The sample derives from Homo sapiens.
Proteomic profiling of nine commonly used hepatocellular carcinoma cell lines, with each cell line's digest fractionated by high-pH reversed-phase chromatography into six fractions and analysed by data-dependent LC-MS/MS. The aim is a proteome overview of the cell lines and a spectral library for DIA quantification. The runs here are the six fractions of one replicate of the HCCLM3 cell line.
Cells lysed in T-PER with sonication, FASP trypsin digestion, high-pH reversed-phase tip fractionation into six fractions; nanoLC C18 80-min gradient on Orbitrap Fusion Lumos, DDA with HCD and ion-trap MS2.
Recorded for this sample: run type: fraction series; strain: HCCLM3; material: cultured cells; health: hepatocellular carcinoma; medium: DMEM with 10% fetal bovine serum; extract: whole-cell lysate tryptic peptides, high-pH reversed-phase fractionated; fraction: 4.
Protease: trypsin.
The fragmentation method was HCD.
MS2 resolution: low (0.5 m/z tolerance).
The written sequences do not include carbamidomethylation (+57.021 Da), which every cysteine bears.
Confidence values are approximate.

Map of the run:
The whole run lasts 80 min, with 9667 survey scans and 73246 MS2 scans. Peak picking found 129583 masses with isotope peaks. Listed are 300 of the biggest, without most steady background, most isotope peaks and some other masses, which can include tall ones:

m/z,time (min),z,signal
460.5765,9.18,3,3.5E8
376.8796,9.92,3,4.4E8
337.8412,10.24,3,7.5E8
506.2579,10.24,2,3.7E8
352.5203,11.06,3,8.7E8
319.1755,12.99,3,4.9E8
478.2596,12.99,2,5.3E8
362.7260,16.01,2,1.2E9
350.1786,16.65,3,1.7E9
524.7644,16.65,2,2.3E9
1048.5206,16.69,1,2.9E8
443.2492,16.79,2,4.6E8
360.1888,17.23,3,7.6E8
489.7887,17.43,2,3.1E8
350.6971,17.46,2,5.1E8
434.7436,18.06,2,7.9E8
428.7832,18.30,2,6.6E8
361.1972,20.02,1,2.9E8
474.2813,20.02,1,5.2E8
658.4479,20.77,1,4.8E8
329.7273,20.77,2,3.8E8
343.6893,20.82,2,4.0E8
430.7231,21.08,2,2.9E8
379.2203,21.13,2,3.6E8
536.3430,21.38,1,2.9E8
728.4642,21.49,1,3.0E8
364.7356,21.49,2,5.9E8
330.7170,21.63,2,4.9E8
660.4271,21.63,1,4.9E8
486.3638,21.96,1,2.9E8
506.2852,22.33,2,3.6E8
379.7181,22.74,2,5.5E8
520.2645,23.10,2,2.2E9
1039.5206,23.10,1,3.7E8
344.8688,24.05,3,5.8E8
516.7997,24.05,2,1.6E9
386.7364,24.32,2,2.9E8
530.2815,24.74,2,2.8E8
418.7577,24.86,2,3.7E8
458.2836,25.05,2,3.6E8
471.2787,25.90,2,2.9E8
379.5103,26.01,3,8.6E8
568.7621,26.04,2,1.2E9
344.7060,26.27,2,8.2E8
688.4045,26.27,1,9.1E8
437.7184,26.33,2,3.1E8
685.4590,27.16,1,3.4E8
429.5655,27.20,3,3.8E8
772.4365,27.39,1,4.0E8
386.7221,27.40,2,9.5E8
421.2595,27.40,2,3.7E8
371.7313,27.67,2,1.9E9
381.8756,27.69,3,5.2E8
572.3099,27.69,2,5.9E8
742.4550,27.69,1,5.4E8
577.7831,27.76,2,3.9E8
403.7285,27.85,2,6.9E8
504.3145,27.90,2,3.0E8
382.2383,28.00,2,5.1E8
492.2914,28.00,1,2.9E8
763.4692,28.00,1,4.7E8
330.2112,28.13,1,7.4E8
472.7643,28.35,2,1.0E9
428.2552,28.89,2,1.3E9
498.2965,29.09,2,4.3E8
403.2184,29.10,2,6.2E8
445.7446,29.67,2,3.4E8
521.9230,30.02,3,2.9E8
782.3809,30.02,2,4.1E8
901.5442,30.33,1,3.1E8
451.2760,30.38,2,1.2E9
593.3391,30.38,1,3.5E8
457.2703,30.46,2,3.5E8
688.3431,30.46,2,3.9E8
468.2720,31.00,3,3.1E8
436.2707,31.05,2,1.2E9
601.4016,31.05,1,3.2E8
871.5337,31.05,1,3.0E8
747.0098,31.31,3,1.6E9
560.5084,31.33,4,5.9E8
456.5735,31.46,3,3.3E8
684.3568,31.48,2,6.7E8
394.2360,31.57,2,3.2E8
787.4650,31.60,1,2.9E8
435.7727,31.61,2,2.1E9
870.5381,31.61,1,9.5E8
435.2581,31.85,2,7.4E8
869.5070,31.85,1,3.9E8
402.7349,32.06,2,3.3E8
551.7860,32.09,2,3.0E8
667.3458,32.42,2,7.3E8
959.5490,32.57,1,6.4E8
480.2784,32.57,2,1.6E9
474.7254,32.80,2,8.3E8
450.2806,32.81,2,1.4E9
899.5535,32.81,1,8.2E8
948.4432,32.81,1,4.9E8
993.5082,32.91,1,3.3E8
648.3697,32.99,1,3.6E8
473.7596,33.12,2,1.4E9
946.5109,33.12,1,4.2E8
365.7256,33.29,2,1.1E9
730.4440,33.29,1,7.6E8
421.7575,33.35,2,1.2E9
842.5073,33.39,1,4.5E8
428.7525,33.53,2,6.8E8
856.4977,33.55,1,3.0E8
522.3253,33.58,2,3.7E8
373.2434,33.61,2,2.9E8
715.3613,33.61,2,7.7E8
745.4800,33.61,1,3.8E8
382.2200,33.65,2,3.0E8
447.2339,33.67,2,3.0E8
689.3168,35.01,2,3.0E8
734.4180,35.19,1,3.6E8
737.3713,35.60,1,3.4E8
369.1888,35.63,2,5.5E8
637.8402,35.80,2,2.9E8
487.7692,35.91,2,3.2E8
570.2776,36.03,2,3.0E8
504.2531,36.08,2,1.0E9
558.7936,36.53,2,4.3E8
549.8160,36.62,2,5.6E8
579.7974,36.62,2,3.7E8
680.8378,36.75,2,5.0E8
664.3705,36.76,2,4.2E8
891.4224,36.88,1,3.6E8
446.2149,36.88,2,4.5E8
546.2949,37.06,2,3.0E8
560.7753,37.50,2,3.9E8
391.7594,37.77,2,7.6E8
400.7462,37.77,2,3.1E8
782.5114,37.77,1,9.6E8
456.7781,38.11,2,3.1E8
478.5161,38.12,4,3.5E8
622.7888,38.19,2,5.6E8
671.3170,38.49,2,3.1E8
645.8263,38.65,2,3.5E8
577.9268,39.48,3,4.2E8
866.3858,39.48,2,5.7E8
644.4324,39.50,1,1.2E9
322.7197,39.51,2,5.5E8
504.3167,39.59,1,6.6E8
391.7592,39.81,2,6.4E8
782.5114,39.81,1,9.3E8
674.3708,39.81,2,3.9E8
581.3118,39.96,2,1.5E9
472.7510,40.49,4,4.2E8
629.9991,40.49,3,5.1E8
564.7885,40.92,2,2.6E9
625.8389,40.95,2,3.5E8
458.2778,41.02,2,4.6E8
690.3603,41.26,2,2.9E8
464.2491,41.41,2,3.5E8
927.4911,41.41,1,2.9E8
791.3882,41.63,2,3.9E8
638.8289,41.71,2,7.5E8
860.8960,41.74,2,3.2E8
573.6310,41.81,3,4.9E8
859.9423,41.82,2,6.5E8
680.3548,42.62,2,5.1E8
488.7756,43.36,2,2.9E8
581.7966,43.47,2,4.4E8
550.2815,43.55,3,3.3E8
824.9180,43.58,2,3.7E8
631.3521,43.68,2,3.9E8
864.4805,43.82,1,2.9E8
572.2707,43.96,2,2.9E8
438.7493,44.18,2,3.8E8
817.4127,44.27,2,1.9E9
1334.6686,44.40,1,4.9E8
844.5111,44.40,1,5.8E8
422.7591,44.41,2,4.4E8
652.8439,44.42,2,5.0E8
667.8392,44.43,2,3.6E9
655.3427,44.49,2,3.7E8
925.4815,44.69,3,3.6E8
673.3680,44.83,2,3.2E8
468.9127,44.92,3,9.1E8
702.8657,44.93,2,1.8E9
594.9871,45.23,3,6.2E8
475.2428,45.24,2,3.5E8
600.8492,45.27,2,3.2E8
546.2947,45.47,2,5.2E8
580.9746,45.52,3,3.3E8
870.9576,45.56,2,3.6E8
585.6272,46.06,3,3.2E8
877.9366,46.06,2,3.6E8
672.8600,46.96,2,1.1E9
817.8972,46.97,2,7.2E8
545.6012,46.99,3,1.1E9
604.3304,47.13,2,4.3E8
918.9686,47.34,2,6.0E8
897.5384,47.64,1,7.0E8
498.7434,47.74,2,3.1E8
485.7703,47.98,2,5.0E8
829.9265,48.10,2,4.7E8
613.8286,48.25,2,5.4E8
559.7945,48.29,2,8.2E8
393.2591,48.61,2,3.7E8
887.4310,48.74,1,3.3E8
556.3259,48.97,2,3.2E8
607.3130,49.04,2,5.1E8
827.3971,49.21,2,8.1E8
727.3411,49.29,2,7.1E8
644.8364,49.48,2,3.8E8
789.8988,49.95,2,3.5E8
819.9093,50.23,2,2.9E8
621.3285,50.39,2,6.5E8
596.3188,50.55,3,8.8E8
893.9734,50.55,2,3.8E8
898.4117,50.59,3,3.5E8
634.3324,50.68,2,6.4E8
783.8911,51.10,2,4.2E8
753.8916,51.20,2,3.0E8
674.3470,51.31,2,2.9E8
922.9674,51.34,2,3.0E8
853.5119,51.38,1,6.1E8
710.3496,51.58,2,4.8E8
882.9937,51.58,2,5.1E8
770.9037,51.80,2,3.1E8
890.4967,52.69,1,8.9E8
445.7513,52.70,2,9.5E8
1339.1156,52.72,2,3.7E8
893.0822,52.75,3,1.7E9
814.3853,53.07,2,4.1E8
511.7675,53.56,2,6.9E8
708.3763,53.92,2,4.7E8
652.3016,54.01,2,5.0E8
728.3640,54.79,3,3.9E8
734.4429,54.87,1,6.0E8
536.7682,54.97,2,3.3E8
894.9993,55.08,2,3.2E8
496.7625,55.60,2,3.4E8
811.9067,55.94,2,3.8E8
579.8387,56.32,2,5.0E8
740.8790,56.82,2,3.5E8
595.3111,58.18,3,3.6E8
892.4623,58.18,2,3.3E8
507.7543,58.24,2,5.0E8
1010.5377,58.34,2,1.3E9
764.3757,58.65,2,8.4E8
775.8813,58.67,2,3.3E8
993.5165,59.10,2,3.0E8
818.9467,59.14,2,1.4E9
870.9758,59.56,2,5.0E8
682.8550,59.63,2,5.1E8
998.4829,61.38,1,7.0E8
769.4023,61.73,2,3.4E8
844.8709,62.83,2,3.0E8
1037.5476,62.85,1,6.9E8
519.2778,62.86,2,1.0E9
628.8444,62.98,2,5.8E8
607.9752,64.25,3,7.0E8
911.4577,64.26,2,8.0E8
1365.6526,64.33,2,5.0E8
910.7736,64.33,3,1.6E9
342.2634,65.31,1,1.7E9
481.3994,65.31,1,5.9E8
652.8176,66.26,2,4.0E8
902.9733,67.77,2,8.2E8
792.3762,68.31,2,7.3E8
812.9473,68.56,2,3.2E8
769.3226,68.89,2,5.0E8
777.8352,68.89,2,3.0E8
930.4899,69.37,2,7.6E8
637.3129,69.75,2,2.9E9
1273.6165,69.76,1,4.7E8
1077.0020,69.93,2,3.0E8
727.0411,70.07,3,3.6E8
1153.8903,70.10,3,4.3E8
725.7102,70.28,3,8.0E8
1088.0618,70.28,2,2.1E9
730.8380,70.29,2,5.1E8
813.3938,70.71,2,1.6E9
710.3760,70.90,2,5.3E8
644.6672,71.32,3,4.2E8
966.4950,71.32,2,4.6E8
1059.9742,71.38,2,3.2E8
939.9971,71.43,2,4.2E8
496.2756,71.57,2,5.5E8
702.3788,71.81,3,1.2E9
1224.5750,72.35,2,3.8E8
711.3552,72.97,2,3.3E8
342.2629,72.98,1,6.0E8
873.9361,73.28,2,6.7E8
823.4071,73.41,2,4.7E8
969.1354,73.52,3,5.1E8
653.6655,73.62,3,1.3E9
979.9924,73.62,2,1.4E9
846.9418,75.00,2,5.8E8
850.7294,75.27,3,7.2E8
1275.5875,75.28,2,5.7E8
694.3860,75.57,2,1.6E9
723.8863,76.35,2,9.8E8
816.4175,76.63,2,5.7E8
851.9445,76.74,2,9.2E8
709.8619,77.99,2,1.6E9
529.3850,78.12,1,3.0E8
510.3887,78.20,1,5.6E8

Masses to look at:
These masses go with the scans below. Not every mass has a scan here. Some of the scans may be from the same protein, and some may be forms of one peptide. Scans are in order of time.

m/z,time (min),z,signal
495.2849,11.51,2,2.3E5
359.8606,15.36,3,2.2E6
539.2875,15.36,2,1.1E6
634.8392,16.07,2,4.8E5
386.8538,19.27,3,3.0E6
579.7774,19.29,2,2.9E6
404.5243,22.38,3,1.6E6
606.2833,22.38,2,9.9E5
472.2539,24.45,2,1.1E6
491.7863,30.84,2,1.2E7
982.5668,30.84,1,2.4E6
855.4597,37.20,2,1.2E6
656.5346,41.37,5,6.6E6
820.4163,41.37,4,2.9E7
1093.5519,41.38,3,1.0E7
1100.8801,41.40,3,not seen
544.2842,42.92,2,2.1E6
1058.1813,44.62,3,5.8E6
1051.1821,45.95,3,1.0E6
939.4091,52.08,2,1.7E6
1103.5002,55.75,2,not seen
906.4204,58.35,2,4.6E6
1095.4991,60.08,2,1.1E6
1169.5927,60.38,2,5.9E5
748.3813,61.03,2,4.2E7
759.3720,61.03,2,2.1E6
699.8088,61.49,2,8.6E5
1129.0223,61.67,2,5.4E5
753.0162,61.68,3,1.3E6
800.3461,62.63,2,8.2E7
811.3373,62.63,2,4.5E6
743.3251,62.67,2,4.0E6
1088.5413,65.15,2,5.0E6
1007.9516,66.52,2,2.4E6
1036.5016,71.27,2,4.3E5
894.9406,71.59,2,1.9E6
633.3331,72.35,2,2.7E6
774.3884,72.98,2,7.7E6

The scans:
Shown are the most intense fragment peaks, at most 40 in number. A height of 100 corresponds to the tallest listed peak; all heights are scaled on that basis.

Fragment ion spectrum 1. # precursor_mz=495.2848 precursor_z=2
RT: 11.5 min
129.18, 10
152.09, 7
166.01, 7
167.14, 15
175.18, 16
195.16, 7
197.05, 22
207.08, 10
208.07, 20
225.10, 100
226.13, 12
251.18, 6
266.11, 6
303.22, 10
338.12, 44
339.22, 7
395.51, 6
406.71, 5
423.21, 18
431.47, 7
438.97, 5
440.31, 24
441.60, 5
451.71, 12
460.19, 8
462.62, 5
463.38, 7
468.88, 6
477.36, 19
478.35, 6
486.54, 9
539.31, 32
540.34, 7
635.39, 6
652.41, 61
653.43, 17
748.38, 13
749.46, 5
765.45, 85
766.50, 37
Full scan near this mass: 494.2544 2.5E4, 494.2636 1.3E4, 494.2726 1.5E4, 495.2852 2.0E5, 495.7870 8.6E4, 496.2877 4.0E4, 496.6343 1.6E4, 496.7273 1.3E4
Best match: SHLLVHQR
Posterior probability: 0.50
Competing matches: SHLIVHQR - 0.50
Peaks accounted for (best match):
175.18  y1+
197.05  a2+
207.08  b2-H2O+
208.07  b2-NH3+
225.10  b2+
303.22  y2+
338.12  b3+
423.21  y3-NH3+
440.31  y3+
451.71  y7++
486.54  p-H2O++
539.31  y4+
540.34  y4+ M+1
635.39  y5-NH3+
652.41  y5+
653.43  y5+ M+1
748.38  y6-NH3+
749.46  y6-NH3+ M+1
765.45  y6+
766.50  y6+ M+1

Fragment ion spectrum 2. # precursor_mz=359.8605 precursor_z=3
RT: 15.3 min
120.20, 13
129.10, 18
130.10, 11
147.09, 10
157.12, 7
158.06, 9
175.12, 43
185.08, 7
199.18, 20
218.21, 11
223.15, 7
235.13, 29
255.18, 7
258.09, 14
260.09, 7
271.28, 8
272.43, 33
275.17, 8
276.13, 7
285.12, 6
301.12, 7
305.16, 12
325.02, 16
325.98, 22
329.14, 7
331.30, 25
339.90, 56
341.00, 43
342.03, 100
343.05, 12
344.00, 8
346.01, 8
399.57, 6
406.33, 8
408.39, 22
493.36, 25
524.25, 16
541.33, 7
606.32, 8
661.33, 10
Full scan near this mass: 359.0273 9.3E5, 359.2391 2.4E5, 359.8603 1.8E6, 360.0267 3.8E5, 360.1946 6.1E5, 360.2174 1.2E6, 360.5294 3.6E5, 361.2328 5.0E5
Best match: DFHHLRPR
Posterior probability: 0.99
Competing matches: -
Peaks accounted for:
120.20  Imm-F
157.12  y1-H2O+
158.06  y1-NH3+
175.12  y1+
235.13  a2+
255.18  y2-NH3+
260.09  b4-H2O++
271.28  y4++
272.43  y2+ or y6+++
325.98  b5++
339.90  y5++
408.39  y6++
541.33  y4+

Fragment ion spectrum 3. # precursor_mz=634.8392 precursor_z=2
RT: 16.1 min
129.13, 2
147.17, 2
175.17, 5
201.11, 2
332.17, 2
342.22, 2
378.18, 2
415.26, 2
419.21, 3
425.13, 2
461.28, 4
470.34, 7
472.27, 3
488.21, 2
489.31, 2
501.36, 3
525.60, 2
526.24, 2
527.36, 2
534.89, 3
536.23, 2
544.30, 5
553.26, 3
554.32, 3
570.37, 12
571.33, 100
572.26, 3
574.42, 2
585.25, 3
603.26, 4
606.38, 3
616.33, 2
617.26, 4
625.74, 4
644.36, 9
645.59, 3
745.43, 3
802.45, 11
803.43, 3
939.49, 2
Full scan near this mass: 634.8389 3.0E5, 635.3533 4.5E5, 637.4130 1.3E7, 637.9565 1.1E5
Best match: VTEHGTPKPFR
Posterior probability: 0.99
Competing matches: -
Peaks accounted for:
175.17  y1+
201.11  b2+
419.21  y3+
461.28  y8-H2O++
470.34  y8++
534.89  y9++
585.25  y10++
644.36  y5+
745.43  y6+
802.45  y7+
803.43  y7+ M+1
939.49  y8+

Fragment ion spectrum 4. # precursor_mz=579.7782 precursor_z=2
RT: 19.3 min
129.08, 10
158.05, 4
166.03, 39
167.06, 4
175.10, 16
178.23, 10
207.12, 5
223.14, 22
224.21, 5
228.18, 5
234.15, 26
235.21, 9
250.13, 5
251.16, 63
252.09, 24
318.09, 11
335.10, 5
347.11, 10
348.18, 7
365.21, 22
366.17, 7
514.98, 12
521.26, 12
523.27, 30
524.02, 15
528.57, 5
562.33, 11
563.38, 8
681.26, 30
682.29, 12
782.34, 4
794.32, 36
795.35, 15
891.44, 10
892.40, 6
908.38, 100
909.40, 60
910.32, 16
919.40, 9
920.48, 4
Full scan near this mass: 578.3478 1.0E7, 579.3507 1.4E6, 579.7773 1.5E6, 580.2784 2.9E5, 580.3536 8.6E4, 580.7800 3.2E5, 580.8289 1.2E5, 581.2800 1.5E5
Best match: IHNICSVCR
Posterior probability: 0.99
Competing matches: -
Peaks accounted for:
158.05  y1-NH3+
175.10  y1+
223.14  a2+
234.15  b2-NH3+
251.16  b2+
318.09  y2-NH3+
335.10  y2+
347.11  b3-H2O+
365.21  b3+
366.17  b3+ M+1
521.26  y4+
523.27  y8++
681.26  y5+
682.29  y5+ M+1
794.32  y6+
795.35  y6+ M+1
891.44  y7-NH3+
892.40  y7-NH3+ M+1
908.38  y7+
909.40  y7+ M+1

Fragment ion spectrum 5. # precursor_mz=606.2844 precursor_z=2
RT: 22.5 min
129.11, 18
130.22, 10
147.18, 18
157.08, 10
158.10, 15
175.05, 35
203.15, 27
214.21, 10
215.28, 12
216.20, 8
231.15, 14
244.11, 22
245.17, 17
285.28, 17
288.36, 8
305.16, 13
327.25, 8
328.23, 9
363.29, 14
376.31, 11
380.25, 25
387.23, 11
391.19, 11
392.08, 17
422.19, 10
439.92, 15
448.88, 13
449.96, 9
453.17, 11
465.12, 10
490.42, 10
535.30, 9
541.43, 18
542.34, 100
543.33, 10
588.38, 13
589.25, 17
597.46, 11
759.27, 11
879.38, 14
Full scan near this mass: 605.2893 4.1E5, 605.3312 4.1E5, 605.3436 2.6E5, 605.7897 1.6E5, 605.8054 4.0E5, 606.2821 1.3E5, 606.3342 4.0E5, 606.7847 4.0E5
Best match: EWHSHLGSMK
Posterior probability: 0.99
Competing matches: -
Peaks accounted for:
129.11  y1-H2O+
147.18  y1+
380.25  y7++
422.19  y4+
448.88  y8++
453.17  b3+
535.30  y5+
597.46  p-H2O++
759.27  y7+
879.38  y8-NH3+

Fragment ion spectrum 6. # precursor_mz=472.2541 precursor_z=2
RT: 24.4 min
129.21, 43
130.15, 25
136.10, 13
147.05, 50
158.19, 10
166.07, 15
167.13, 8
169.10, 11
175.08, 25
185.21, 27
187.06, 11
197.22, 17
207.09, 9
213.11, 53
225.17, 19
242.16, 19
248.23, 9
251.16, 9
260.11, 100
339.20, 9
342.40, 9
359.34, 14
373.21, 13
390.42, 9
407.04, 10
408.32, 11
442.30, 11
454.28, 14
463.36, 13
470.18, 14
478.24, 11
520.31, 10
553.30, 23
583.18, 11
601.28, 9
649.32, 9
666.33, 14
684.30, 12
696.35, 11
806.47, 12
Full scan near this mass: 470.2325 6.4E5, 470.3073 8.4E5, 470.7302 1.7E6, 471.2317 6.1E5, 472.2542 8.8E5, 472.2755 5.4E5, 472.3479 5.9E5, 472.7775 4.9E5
Best match: HSNMLTIK
Posterior probability: 0.99
Competing matches: -
Peaks accounted for:
129.21  y1-H2O+
147.05  y1+
207.09  b2-H2O+
225.17  b2+
242.16  y2-H2O+
260.11  y2+
339.20  b3+
463.36  p-H2O++
470.18  b4+
583.18  b5+
666.33  b6-H2O+
684.30  b6+
806.47  y7+

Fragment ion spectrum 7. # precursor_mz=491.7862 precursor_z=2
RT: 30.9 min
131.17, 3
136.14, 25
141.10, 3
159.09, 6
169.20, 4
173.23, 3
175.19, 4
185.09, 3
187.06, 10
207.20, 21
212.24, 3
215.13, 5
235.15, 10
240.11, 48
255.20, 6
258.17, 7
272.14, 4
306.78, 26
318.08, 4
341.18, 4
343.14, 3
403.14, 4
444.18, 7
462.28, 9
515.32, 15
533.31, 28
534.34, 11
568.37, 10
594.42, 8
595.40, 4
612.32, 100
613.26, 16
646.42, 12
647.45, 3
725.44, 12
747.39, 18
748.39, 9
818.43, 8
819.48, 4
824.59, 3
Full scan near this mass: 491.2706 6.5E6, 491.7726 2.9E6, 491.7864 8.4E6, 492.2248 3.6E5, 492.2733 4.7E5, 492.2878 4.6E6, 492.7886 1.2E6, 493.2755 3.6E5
Best match: ASVLPAATPR
Posterior probability: 0.99
Competing matches: -
Peaks accounted for:
131.17  a2+
141.10  b2-H2O+
159.09  b2+
175.19  y1+
240.11  b3-H2O+
255.20  y2-NH3+
258.17  b3+
272.14  y2+
306.78  y6++
343.14  a4+
444.18  y4+
515.32  y5+
594.42  y6-H2O+
612.32  y6+
613.26  y6+ M+1
725.44  y7+
824.59  y8+

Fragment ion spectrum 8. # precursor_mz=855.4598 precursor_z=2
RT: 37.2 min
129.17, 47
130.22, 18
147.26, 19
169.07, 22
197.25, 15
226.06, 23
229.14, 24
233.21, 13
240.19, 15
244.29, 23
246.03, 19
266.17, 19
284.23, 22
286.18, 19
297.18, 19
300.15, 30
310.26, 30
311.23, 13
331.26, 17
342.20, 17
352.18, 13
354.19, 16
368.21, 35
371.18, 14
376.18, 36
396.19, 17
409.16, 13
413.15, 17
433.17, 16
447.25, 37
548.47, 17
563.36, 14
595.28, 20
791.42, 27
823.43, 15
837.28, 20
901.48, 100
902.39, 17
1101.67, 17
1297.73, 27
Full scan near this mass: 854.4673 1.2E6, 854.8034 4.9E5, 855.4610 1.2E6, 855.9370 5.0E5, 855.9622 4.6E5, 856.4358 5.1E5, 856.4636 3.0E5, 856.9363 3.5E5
Best match: LGGNAPVSIPQQSQSVK
Posterior probability: 0.90
Competing matches: -
Peaks accounted for:
129.17  y1-H2O+
147.26  y1+
229.14  y2-NH3+
246.03  y2+
342.20  b4+
396.19  b5-NH3+
413.15  b5+
548.47  y5+
791.42  b9-H2O+
901.48  y8+
902.39  y8+ M+1
1101.67  y10+
1297.73  y12+

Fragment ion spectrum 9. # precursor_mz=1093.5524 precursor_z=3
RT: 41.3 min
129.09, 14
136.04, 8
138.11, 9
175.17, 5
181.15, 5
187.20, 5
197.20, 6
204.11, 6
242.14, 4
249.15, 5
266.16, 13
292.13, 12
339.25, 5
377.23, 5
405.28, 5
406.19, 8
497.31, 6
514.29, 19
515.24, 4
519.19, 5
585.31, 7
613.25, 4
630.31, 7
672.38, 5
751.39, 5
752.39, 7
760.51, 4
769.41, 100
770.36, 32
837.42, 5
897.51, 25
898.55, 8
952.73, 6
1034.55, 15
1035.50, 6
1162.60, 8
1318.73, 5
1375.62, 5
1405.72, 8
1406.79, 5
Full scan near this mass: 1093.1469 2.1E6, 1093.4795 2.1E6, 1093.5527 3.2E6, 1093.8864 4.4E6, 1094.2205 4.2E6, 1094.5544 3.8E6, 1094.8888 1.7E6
Best match: KIYQNIQDGSLDLNAAESGVQHKPSAPQGGR
Posterior probability: 0.99
Competing matches: -
Peaks accounted for:
136.04  Imm-Y
175.17  y1+
242.14  b2+
377.23  a3+
405.28  b3+
497.31  y5-NH3+
514.29  y5+
585.31  y6+
630.31  b5-NH3+
672.38  y7+
751.39  y8-H2O+
752.39  y8-NH3+
760.51  b6+
769.41  y8+
770.36  y8+ M+1
897.51  y9+
898.55  y9+ M+1
952.73  y19++
1034.55  y10+
1035.50  y10+ M+1
1162.60  y11+
1318.73  y13+
1375.62  b12+
1405.72  y14+
1406.79  y14+ M+1

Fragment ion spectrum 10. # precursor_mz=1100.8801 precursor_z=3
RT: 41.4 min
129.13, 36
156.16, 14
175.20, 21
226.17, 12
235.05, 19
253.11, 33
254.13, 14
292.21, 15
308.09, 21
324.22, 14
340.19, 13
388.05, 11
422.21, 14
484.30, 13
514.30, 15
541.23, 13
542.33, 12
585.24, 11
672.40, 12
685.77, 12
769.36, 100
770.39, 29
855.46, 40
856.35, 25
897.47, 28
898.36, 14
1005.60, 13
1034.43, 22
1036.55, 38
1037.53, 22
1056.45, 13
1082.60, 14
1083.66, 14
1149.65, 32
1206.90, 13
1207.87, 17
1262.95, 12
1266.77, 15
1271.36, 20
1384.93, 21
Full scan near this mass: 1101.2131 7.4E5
Best match: KIYQNIQDGSLDLNAAESGVQHKPSAPQGGR + a sodium ion in place of a proton (+21.982 Da) (site open)
Posterior probability: 0.40
Competing matches: -
Peaks accounted for:
175.20  y1+
324.22  b5++
514.30  y5+
585.24  y6+
672.40  y7+
769.36  y8+
770.39  y8+ M+1
897.47  y9+
898.36  y9+ M+1
1034.43  y10+
1149.65  y23++
1206.90  y24++
1266.77  b23++
1271.36  y25++
1384.93  y27++

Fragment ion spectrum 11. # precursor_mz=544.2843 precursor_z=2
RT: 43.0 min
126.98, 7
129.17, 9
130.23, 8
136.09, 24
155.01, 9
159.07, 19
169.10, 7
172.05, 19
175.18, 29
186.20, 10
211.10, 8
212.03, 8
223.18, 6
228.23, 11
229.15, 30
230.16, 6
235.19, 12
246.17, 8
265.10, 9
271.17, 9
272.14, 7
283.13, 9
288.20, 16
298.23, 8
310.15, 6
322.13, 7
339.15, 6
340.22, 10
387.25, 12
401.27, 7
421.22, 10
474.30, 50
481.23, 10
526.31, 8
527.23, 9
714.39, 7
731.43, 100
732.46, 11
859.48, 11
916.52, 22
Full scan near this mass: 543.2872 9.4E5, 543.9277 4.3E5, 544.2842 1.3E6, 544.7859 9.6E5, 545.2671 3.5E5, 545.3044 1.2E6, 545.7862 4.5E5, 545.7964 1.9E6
Best match: GNGQWASVIR
Posterior probability: 0.99
Competing matches: -
Peaks accounted for:
155.01  b2-NH3+
159.07  Imm-W
172.05  b2+
175.18  y1+
211.10  b3-H2O+
212.03  b3-NH3+
229.15  b3+
271.17  y2-NH3+
288.20  y2+
339.15  b4-H2O+
340.22  b4-NH3+
387.25  y3+
421.22  y7-H2O++
474.30  y4+
526.31  b5-NH3+
527.23  y5-H2O+
714.39  y6-NH3+
731.43  y6+
732.46  y6+ M+1
859.48  y7+
916.52  y8+

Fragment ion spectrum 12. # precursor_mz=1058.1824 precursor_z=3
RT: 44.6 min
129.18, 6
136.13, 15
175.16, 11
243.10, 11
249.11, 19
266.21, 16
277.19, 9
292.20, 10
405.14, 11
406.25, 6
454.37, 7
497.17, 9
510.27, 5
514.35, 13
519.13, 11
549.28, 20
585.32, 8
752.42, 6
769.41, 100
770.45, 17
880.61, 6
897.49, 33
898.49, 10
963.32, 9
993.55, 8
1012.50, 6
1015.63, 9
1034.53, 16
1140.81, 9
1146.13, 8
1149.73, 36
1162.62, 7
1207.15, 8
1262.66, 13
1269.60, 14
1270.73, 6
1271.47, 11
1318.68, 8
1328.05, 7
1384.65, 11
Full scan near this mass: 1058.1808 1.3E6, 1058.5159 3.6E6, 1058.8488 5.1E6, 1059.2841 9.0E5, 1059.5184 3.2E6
Against scan 9, this peptide measures about 106.11 Da lighter. Shared peaks include that scan's y1+, y5+, y6+, y8+, y9+, y10+, y11+ and y13+. Moved by the same mass: scan 9's b12+ to 1269.60 (b11+ here).
Best match: IYQNIQDGSLDLNAAESGVQHKPSAPQGGR, carrying a sodium ion in place of a proton (+21.982 Da) at an undetermined site
Posterior probability: 0.90
Competing matches: -
Peaks accounted for:
136.13  Imm-Y
175.16  y1+
249.11  a2+
277.19  b2+
405.14  b3+
497.17  y5-NH3+
510.27  b9++
514.35  y5+
519.13  b4+
585.32  y6+
752.42  y8-NH3+
769.41  y8+
770.45  y8+ M+1
880.61  y9-NH3+
897.49  y9+
898.49  y9+ M+1
1034.53  y10+
1140.81  y23-H2O++
1149.73  y23++
1162.62  y11+
1207.15  y24++
1269.60  b11+
1270.73  b11+ M+1
1271.47  y25++
1318.68  y13+
1328.05  y26++
1384.65  y27++

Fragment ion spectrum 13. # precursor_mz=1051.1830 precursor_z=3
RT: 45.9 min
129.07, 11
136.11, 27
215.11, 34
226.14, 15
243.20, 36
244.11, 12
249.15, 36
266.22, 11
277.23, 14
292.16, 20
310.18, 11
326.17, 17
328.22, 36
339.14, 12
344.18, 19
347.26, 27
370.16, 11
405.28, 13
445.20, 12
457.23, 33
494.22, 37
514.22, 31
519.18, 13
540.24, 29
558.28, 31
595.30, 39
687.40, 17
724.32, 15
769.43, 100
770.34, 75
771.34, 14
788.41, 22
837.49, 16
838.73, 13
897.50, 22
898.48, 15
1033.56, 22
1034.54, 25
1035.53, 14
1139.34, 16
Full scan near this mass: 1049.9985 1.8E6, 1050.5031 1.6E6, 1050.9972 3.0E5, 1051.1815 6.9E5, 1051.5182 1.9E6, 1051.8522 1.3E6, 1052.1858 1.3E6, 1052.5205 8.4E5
Relative to scan 12, this peptide measures about 21.00 Da lighter. Recurring here: scan 12's b2+, b3+, b4+, y5+, y8+, y9+ and y10+. Shifted by that mass, divided by the ion's charge: scan 12's y23++ to 1139.34.
Best match: IYQNIQDGSLDLN(deam)AAESGVQHKPSAPQGGR
Posterior probability: 0.75
Competing matches: -
Peaks accounted for:
136.11  Imm-Y
215.11  y2-NH3+
249.15  a2+
277.23  b2+
405.28  b3+
514.22  y5+
519.18  b4+
769.43  y8+
897.50  y9+
898.48  y9+ M+1
1034.54  y10+
1035.53  y10+ M+1
1139.34  y23++

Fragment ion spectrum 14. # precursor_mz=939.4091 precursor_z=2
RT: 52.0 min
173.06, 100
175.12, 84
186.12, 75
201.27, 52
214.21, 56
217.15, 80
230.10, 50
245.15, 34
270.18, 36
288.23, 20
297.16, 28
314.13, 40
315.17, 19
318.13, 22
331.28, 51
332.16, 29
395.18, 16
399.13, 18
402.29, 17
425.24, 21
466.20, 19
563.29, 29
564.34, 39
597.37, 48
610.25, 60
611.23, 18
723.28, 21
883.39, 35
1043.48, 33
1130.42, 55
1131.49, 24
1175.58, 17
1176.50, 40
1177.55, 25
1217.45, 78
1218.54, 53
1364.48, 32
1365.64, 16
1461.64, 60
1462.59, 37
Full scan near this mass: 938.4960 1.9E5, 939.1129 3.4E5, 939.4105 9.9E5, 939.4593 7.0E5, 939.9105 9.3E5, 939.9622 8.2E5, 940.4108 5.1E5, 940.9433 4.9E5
Best match: SLSEPFSSCCIGSAGYR
Posterior probability: 0.99
Competing matches: -
Peaks accounted for:
173.06  a2+
175.12  y1+
201.27  b2+
270.18  b3-H2O+
288.23  b3+
395.18  y3+
399.13  b4-H2O+
466.20  y4+
610.25  y6+
611.23  y6+ M+1
723.28  y7+
883.39  y8+
1043.48  y9+
1130.42  y10+
1131.49  y10+ M+1
1217.45  y11+
1218.54  y11+ M+1
1364.48  y12+
1365.64  y12+ M+1
1461.64  y13+
1462.59  y13+ M+1

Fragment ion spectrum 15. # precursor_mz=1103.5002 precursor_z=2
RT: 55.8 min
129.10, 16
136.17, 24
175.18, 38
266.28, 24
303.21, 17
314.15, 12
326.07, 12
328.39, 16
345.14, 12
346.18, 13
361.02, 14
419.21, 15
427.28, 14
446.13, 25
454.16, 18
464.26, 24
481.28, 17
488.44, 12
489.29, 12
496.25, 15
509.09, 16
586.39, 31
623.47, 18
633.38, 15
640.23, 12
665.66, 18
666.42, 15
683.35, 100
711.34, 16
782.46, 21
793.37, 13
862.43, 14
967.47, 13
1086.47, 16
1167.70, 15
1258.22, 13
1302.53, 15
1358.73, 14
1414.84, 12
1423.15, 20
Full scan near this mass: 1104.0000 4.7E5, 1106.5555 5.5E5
Best match: EMSADVVCM(ox)SLANVPPGEQR
Posterior probability: 0.95
Competing matches: -
Peaks accounted for:
175.18  y1+
303.21  y2+
419.21  b4+
489.29  y4+
586.39  y5+
633.38  b6+
683.35  y6+
782.46  y7+
967.47  y9+
1167.70  y11+

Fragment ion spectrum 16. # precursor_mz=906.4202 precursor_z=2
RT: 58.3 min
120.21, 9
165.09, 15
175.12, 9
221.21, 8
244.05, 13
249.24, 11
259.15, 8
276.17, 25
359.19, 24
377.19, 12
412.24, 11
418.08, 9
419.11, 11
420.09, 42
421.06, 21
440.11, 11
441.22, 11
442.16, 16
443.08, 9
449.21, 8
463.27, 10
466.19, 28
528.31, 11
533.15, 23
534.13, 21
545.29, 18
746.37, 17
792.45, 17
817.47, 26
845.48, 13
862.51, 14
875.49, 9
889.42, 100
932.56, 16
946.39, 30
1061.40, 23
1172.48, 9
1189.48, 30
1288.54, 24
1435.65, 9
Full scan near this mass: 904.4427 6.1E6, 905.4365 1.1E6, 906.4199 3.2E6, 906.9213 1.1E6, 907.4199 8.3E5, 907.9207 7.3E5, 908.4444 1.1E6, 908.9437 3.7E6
Best match: FQTFVQDAESNPLCR
Posterior probability: 0.99
Competing matches: -
Peaks accounted for:
175.12  y1+
259.15  b2-NH3+
276.17  b2+
359.19  b3-H2O+
377.19  b3+
528.31  y4-NH3+
545.29  y4+
746.37  y6+
875.49  y7+
946.39  y8+
1061.40  y9+
1172.48  y10-NH3+
1189.48  y10+
1288.54  y11+
1435.65  y12+

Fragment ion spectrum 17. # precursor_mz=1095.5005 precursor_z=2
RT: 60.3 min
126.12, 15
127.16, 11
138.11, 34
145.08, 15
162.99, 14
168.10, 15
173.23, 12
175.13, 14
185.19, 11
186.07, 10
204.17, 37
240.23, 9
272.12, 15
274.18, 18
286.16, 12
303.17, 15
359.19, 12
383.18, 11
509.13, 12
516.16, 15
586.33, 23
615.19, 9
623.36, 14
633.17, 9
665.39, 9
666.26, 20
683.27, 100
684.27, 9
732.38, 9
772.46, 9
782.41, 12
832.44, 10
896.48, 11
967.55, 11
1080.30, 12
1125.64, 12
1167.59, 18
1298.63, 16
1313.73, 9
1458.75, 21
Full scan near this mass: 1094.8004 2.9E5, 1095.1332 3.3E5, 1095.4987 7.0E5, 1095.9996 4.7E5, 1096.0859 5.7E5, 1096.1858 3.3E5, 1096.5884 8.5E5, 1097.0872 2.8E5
Against scan 15, this peptide measures about 16.00 Da lighter. Recurring here: that scan's b6+, y1+, y2+, y5+, y6+, y7+, y9+ and y11+.
Best match: EMSADVVCMSLANVPPGEQR
Posterior probability: 0.99
Competing matches: -
Peaks accounted for:
175.13  y1+
286.16  y2-NH3+
303.17  y2+
516.16  b5-H2O+
586.33  y5+
615.19  b6-H2O+
633.17  b6+
665.39  y6-H2O+
666.26  y6-NH3+
683.27  y6+
684.27  y6+ M+1
732.38  b7+
782.41  y7+
896.48  y8+
967.55  y9+
1167.59  y11+
1298.63  y12+
1458.75  y13+

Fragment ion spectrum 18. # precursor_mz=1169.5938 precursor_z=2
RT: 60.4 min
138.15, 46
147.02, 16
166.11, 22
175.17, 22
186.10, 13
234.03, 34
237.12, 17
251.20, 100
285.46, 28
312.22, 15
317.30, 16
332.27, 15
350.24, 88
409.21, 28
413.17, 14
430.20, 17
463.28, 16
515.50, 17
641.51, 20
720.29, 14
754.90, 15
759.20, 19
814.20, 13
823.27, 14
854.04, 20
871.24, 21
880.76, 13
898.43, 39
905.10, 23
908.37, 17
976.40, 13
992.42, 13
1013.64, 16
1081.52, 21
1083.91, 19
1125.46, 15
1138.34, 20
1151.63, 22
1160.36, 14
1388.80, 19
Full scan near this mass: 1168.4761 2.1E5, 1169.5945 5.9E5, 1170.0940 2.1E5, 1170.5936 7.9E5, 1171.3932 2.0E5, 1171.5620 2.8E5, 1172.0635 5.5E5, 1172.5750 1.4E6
Best match: IHVIEQTEFIDDQTFLPHR
Posterior probability: 0.99
Competing matches: -
Peaks accounted for:
175.17  y1+
251.20  b2+
312.22  y2+
332.27  b3-H2O+
350.24  b3+
409.21  y3+
463.28  b4+
720.29  b6+
898.43  y7+
1013.64  y8+
1388.80  y11+

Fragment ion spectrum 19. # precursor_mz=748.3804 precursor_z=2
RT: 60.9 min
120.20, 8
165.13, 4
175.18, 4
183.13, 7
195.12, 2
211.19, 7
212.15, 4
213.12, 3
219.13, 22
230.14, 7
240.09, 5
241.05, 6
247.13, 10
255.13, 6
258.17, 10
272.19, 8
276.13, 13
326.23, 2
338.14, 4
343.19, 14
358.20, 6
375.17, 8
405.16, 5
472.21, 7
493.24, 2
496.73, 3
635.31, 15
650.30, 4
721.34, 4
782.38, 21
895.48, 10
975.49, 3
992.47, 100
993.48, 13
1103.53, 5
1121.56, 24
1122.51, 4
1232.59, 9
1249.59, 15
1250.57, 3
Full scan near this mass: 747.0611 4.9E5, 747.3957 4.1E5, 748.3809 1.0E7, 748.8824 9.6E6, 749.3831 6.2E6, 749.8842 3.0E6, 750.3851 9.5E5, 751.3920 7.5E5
Best match: VFQEPLFYEAPR
Posterior probability: 0.99
Competing matches: -
Peaks accounted for:
120.20  Imm-F
175.18  y1+
219.13  a2+
230.14  b2-NH3+
247.13  b2+
255.13  y2-NH3+
272.19  y2+
326.23  y3-NH3+
343.19  y3+
358.20  b3-NH3+
375.17  b3+
472.21  y4+
496.73  y8++
635.31  y5+
782.38  y6+
895.48  y7+
975.49  y8-NH3+
992.47  y8+
993.48  y8+ M+1
1103.53  y9-H2O+
1121.56  y9+
1122.51  y9+ M+1
1232.59  y10-NH3+
1249.59  y10+
1250.57  y10+ M+1

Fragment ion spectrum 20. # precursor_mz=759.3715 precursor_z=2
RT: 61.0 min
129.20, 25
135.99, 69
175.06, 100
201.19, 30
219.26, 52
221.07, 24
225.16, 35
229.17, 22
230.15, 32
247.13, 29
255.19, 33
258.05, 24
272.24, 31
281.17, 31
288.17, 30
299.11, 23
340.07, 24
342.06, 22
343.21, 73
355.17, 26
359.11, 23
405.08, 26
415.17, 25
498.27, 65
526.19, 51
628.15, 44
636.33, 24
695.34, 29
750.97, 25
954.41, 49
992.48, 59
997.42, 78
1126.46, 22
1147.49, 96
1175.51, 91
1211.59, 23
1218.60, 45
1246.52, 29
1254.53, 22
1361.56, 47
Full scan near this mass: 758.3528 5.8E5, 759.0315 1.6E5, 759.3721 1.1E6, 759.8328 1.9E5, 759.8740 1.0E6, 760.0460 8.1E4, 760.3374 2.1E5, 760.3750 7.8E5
Best match: VFQEPLFYEAPR with a sodium ion in place of a proton (+21.982 Da) (unlocalised)
Posterior probability: 0.40
Competing matches: -
Peaks accounted for:
135.99  Imm-Y
175.06  y1+
219.26  a2+
229.17  b2-H2O+
247.13  b2+
272.24  y2+
343.21  y3+
526.19  b4+
636.33  y10++
992.48  y8+
1126.46  y9-NH3+
1175.51  b9+
1246.52  b10+
1254.53  y10-NH3+

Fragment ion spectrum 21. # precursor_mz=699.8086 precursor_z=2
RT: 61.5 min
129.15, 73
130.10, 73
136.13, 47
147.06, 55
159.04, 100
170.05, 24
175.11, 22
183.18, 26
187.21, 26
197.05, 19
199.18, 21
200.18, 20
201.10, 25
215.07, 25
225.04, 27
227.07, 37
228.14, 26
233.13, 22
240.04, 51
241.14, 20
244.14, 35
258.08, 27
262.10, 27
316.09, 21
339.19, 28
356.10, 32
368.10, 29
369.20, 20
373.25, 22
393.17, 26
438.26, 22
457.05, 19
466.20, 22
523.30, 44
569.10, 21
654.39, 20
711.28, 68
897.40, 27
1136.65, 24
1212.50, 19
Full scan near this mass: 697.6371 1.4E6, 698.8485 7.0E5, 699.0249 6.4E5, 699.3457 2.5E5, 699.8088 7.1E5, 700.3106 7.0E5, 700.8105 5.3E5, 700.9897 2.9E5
Best match: WGEEWGMGGYVK
Posterior probability: 0.99
Competing matches: -
Peaks accounted for:
129.15  y1-H2O+
136.13  Imm-Y
147.06  y1+
244.14  b2+
356.10  y7++
373.25  b3+
466.20  y4+
523.30  y5+
654.39  y6+
711.28  y7+
897.40  y8+
1212.50  y11+

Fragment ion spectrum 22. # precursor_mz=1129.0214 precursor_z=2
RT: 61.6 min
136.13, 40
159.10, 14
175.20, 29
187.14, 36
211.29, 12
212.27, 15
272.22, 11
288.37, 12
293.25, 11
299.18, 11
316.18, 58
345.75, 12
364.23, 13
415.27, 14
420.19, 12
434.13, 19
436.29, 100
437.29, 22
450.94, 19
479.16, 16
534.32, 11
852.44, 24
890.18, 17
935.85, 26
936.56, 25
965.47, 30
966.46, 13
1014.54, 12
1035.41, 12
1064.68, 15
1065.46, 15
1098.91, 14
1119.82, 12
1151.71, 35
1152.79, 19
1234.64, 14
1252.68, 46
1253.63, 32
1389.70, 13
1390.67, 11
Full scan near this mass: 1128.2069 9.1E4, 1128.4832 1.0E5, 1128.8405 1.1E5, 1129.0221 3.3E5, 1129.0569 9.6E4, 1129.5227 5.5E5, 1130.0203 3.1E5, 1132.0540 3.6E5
Best match: ADEYYPEHTSVLSTIDFGGR
Posterior probability: 0.99
Competing matches: -
Peaks accounted for:
136.13  Imm-Y
159.10  a2+
175.20  y1+
187.14  b2+
272.22  y3-NH3+
299.18  b3-NH3+
316.18  b3+
436.29  y4+
437.29  y4+ M+1
479.16  b4+
534.32  y5-NH3+
852.44  y8+
890.18  y16++
965.47  y9+
966.46  y9+ M+1
1064.68  y10+
1151.71  y11+
1152.79  y11+ M+1
1234.64  y12-H2O+
1252.68  y12+
1253.63  y12+ M+1
1389.70  y13+
1390.67  y13+ M+1

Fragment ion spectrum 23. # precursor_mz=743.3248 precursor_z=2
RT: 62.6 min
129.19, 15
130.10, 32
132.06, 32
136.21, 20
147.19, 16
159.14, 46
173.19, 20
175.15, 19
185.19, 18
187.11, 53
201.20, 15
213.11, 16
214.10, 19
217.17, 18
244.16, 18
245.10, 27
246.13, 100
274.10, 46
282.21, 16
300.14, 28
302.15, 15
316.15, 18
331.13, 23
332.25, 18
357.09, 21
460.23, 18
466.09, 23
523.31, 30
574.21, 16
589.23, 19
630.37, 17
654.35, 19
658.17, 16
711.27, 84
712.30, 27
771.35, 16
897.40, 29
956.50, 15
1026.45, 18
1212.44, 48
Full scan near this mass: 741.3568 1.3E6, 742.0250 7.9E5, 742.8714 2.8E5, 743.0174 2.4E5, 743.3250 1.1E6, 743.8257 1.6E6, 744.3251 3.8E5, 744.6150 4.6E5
Against scan 21, this peptide measures about 87.03 Da heavier. Shared peaks include that scan's y1+, y5+, y6+, y7+, y8+ and y11+. Moved by the same mass: scan 21's b2+ to 331.13 (b3+ here), b3+ to 460.23 (b4+ here).
Best match: SWGEEWGMGGYVK
Posterior probability: 0.99
Competing matches: -
Peaks accounted for:
130.10  y1-NH3+
147.19  y1+
159.14  Imm-W
246.13  y2+ or a2+
274.10  b2+
331.13  b3+
460.23  b4+
523.31  y5+
589.23  b5+
654.35  y6+
711.27  y7+
712.30  y7+ M+1
897.40  y8+
1026.45  y9+
1212.44  y11+

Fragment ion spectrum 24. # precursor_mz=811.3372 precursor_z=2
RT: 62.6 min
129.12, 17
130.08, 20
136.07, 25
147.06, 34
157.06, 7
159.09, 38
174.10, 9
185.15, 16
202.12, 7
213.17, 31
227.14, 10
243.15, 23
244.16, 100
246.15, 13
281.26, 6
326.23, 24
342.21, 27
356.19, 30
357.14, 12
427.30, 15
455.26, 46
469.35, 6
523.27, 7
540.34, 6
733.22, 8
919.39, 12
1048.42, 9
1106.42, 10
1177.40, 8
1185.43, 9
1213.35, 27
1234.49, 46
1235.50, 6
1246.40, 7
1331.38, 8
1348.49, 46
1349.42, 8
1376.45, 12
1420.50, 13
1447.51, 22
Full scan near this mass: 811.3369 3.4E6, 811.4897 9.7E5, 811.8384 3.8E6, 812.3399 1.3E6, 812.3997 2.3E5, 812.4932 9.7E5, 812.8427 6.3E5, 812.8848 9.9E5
Relative to scan 21, this peptide measures about 223.06 Da heavier. Recurring here: scan 21's y1+, y5+ and y7++.
Best match: NSWGEEWGMGGYVK, carrying a sodium ion in place of a proton (+21.982 Da) at an undetermined site
Posterior probability: 0.90
Competing matches: -
Peaks accounted for:
129.12  y1-H2O+
130.08  y1-NH3+
136.07  Imm-Y
147.06  y1+
159.09  Imm-W
174.10  a2+
185.15  b2-NH3+
202.12  b2+
246.15  y2+
356.19  y7++
523.27  y5+
1048.42  y9+
1177.40  y10+
1185.43  a11+
1213.35  b11+
1234.49  y11+
1235.50  y11+ M+1
1348.49  a12+
1376.45  b12+
1420.50  y12+
1447.51  a13+

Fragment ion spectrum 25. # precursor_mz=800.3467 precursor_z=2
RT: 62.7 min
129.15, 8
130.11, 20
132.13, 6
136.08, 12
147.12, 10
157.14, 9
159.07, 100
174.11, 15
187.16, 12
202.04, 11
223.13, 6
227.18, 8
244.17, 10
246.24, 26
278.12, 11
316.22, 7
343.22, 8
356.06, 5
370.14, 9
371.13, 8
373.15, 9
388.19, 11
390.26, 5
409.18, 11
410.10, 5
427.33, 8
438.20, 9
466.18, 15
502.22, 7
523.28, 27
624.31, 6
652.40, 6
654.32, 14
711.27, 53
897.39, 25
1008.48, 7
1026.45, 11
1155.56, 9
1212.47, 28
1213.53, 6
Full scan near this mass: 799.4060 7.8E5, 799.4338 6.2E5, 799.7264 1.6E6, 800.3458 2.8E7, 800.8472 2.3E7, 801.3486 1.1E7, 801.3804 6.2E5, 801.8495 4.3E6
Compared with scan 24, the neutral mass is about 21.98 Da lighter. The peaks in common include scan 24's b2+, y1+, y2+, y5+ and y7++. Moved by the same mass: that scan's y9+ to 1026.45, y10+ to 1155.56, y11+ to 1212.47.
Best match: NSWGEEWGMGGYVK
Posterior probability: 0.99
Competing matches: -
Peaks accounted for:
129.15  y1-H2O+
130.11  y1-NH3+
136.08  Imm-Y
147.12  y1+
159.07  Imm-W
174.11  a2+
202.04  b2+
246.24  y2+
356.06  y7++
370.14  b3-H2O+
388.19  b3+
409.18  y3+
427.33  b4-H2O+
466.18  y4+
523.28  y5+
654.32  y6+
711.27  y7+
897.39  y8+
1008.48  y9-H2O+
1026.45  y9+
1155.56  y10+
1212.47  y11+
1213.53  y11+ M+1

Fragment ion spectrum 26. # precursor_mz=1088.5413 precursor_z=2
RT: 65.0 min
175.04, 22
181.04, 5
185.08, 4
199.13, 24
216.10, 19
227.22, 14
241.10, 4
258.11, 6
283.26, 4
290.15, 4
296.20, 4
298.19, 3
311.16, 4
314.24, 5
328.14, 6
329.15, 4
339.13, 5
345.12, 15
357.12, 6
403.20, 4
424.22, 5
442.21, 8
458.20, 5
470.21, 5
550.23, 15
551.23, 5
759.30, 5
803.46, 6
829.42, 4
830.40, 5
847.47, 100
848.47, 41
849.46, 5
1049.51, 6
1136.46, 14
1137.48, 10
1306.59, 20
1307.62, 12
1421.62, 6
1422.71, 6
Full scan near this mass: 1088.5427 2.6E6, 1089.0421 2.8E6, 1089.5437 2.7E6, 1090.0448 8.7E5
Best match: LLSQEPSN(deam)GISSDPTVFLDR
Posterior probability: 0.40
Competing matches: -
Peaks accounted for:
175.04  y1+
199.13  a2+
227.22  b2+
290.15  y2+
296.20  b3-H2O+
314.24  b3+
403.20  y3+
424.22  b4-H2O+
442.21  b4+
550.23  y4+
551.23  y4+ M+1
803.46  y15++
829.42  y7-H2O+
830.40  y7-NH3+
847.47  y7+
848.47  y7+ M+1
1049.51  y9+
1136.46  y10+
1137.48  y10+ M+1
1306.59  y12+
1307.62  y12+ M+1
1421.62  y13+
1422.71  y13+ M+1

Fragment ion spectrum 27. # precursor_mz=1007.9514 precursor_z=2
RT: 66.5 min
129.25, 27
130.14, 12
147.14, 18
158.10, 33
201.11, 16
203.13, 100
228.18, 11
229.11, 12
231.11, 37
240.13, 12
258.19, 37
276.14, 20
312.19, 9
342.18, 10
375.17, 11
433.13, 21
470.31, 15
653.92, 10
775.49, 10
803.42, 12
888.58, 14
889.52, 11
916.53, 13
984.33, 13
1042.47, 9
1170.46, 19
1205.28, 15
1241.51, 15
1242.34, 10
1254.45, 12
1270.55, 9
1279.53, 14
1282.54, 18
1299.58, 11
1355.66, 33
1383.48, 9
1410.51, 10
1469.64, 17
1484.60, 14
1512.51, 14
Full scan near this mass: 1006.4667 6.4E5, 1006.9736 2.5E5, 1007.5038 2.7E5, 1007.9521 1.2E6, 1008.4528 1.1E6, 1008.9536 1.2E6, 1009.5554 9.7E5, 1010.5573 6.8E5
Best match: MVSDINNAWGCLEQVEK with a sodium ion in place of a proton (+21.982 Da); the site is not settled
Posterior probability: 0.90
Competing matches: -
Peaks accounted for:
147.14  y1+
203.13  a2+
231.11  b2+
258.19  y2-H2O+
276.14  y2+
375.17  y3+
433.13  b4+
984.33  y8+
1170.46  y9+
1241.51  y10+
1242.34  y10+ M+1
1355.66  y11+
1469.64  y12+
1484.60  a13+
1512.51  b13+

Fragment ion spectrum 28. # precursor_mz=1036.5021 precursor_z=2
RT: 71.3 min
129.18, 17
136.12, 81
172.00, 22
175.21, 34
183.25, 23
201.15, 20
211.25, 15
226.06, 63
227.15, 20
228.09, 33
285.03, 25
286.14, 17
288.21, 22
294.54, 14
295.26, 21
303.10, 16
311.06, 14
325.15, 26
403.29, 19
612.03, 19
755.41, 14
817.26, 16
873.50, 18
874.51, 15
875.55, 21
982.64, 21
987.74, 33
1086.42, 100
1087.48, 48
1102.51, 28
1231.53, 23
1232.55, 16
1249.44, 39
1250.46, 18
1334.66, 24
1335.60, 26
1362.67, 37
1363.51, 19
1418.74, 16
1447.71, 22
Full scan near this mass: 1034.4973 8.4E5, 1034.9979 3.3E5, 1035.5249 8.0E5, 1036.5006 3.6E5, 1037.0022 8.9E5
Best match: ARPITSEESDYLINGMYL
Posterior probability: 0.90
Competing matches: -
Peaks accounted for:
136.12  Imm-Y
211.25  b2-NH3+
228.09  b2+
295.26  y2+
325.15  b3+
755.41  b7+
1086.42  b10+
1087.48  b10+ M+1
1231.53  b11-H2O+
1249.44  b11+
1250.46  b11+ M+1
1334.66  a12+
1362.67  b12+
1363.51  b12+ M+1
1447.71  a13+

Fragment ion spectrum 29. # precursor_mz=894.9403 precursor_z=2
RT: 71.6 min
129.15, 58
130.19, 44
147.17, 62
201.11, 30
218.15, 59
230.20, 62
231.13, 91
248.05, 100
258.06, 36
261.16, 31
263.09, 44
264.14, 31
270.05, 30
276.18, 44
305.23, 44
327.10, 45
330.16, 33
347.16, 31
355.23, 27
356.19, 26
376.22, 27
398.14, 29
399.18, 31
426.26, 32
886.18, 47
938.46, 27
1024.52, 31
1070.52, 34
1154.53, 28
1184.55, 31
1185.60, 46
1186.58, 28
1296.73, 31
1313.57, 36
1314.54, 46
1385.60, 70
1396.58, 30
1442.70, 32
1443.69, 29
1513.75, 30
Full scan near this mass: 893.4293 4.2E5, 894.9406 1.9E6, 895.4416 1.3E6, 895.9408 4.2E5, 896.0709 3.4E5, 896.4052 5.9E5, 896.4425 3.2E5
Best match: QFAEENGLLFLEASAK plus a sodium ion in place of a proton (+21.982 Da), site not determined
Posterior probability: 0.90
Competing matches: -
Peaks accounted for:
129.15  y1-H2O+
147.17  y1+
201.11  y2-NH3+
218.15  y2+
248.05  a2+
258.06  b2-H2O+
276.18  b2+
305.23  y3+
330.16  b3-NH3+
347.16  b3+
376.22  y4+
886.18  p-H2O++
1070.52  y10+
1184.55  y11+
1313.57  y12+
1396.58  b12-NH3+
1442.70  y13+
1443.69  y13+ M+1
1513.75  y14+

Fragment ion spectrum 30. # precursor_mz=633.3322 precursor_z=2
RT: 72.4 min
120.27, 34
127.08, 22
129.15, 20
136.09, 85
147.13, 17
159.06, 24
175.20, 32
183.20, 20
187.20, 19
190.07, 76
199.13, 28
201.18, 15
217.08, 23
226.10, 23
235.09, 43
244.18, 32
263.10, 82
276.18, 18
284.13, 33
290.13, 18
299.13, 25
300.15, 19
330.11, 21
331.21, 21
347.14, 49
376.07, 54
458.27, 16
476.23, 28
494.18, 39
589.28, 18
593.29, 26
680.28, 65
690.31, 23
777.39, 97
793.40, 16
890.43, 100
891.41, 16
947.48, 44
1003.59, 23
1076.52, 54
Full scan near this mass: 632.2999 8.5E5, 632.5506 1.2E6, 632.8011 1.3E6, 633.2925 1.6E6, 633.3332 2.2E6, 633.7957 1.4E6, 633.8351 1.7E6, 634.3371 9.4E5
Best match: FDLLSTLEAEK
Posterior probability: 0.99
Competing matches: -
Peaks accounted for:
129.15  y1-H2O+
147.13  y1+
235.09  a2+
263.10  b2+
276.18  y2+
330.11  y3-NH3+
347.14  y3+
376.07  b3+
458.27  y4-H2O+
476.23  y4+
589.28  y5+
690.31  y6+
777.39  y7+
890.43  y8+
891.41  y8+ M+1
1003.59  y9+

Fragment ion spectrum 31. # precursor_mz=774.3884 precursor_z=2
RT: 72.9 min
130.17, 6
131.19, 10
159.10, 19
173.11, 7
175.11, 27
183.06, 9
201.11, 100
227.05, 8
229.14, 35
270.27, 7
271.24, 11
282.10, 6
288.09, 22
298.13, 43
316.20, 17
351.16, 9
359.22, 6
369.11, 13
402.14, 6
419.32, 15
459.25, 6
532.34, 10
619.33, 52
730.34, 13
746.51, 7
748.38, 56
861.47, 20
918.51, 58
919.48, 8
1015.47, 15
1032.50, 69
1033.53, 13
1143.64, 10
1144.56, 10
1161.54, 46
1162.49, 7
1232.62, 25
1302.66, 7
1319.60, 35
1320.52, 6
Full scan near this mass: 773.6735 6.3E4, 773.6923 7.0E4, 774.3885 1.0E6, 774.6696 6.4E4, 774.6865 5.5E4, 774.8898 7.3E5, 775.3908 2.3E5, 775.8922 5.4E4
Best match: DLSAENGLESLMLR
Posterior probability: 0.99
Competing matches: -
Peaks accounted for:
175.11  y1+
201.11  a2+
229.14  b2+
270.27  y2-H2O+
271.24  y2-NH3+
288.09  y2+ or a3+
298.13  b3-H2O+
316.20  b3+
359.22  a4+
369.11  b4-H2O+
402.14  y3-NH3+
419.32  y3+
532.34  y4+
619.33  y5+
730.34  y6-H2O+
748.38  y6+
861.47  y7+
918.51  y8+
919.48  y8+ M+1
1015.47  y9-NH3+
1032.50  y9+
1033.53  y9+ M+1
1143.64  y10-H2O+
1161.54  y10+
1162.49  y10+ M+1
1232.62  y11+
1302.66  y12-NH3+
1319.60  y12+
1320.52  y12+ M+1

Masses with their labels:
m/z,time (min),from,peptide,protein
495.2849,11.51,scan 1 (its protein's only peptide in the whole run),SHLLVHQR (I or L uncertain),ZNF814 (or a close relative) (rests on one peptide)
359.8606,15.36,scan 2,DFHHLRPR,ATG2A
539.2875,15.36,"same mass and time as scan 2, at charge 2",DFHHLRPR,ATG2A
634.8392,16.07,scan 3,VTEHGTPKPFR,ARHGEF12
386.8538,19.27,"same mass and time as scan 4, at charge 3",IHNICSVCR,TNPO3
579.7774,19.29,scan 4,IHNICSVCR,TNPO3
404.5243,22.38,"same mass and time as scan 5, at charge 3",EWHSHLGSMK,CPD
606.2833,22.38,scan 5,EWHSHLGSMK,CPD
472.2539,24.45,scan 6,HSNMLTIK,ATG2A
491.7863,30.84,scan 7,ASVLPAATPR,PRKAR2A
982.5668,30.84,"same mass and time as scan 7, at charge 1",ASVLPAATPR,PRKAR2A
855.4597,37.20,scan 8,LGGNAPVSIPQQSQSVK,ADNP
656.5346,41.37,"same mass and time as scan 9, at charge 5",KIYQNIQDGSLDLNAAESGVQHKPSAPQGGR,RAB14
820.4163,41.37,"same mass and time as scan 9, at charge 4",KIYQNIQDGSLDLNAAESGVQHKPSAPQGGR,RAB14
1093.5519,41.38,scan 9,KIYQNIQDGSLDLNAAESGVQHKPSAPQGGR,RAB14
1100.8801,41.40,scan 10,"KIYQNIQDGSLDLNAAESGVQHKPSAPQGGR, carrying a sodium ion in place of a proton (+21.982 Da) at an undetermined site (only a guess)","RAB14, if the peptide is right"
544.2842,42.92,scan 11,GNGQWASVIR,SF3B3
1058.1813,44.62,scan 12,IYQNIQDGSLDLNAAESGVQHKPSAPQGGR with a sodium ion in place of a proton (+21.982 Da); the site is not settled,RAB14
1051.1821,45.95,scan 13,IYQNIQDGSLDLN(deam)AAESGVQHKPSAPQGGR (uncertain),"RAB14, if the peptide is right"
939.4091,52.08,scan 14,SLSEPFSSCCIGSAGYR,NBEAL2
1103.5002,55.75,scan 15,EMSADVVCM(ox)SLANVPPGEQR,SF3B3
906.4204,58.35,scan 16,FQTFVQDAESNPLCR,ARHGEF12
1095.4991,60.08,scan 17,EMSADVVCMSLANVPPGEQR,SF3B3
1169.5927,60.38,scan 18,IHVIEQTEFIDDQTFLPHR,ARHGAP5
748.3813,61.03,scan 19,VFQEPLFYEAPR,CTSL
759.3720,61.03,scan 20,VFQEPLFYEAPR + a sodium ion in place of a proton (+21.982 Da) (site open) (only a guess),"CTSL, if the peptide is right"
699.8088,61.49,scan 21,WGEEWGMGGYVK,CTSL
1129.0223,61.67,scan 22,ADEYYPEHTSVLSTIDFGGR,ARHGAP5
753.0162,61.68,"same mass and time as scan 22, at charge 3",ADEYYPEHTSVLSTIDFGGR,ARHGAP5
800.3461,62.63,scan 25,NSWGEEWGMGGYVK,CTSL
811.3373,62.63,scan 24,"NSWGEEWGMGGYVK, carrying a sodium ion in place of a proton (+21.982 Da) at an undetermined site",CTSL
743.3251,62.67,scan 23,SWGEEWGMGGYVK,CTSL
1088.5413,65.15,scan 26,LLSQEPSN(deam)GISSDPTVFLDR (only a guess),"TNPO3, if the peptide is right"
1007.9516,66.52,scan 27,MVSDINNAWGCLEQVEK with a sodium ion in place of a proton (+21.982 Da); the site is not settled,ACTN1
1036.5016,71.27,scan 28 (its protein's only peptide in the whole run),ARPITSEESDYLINGMYL,LRP11 (rests on one peptide)
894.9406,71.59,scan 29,"QFAEENGLLFLEASAK, carrying a sodium ion in place of a proton (+21.982 Da) at an undetermined site",RAB14
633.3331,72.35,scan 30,FDLLSTLEAEK,ARHGAP5
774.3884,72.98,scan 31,DLSAENGLESLMLR,CPD

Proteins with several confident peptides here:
- Scans 2 and 6: 2 peptides of Autophagy-related protein 2 homolog A (ATG2A, Q2TAZ0). These scans cover residues 471-478 and 1554-1561 of its 1938 residues.
- Scans 3 and 16: 2 peptides of Rho guanine nucleotide exchange factor 12 (ARHGEF12, Q9NZN5). These scans cover residues 731-741 and 908-922 of its 1544 residues.
- Scans 5 and 31: 2 peptides of Carboxypeptidase D (CPD, O75976). These scans cover residues 908-921 and 1157-1166 of its 1380 residues.
- Scans 9, 12 and 29: 3 peptides of Ras-related protein Rab-14 (RAB14, P61106). These scans cover residues 141-156 and 171-201 of its 215 residues. Scans 10 and 13 may belong here too.
- Scans 11, 15 and 17: 2 peptides of Splicing factor 3B subunit 3 (SF3B3, Q15393). These scans cover residues 582-601 and 858-867 of its 1217 residues.
- Scans 18, 22 and 30: 3 peptides of Rho GTPase-activating protein 5 (ARHGAP5, Q13017). These scans cover residues 46-65, 90-108 and 402-412 of its 1502 residues.
- Scans 19, 21, 23, 24 and 25: 4 peptides of Procathepsin L (CTSL, P07711). These scans cover residues 105-116 and 300-313 of its 333 residues. Scan 20 may belong here too.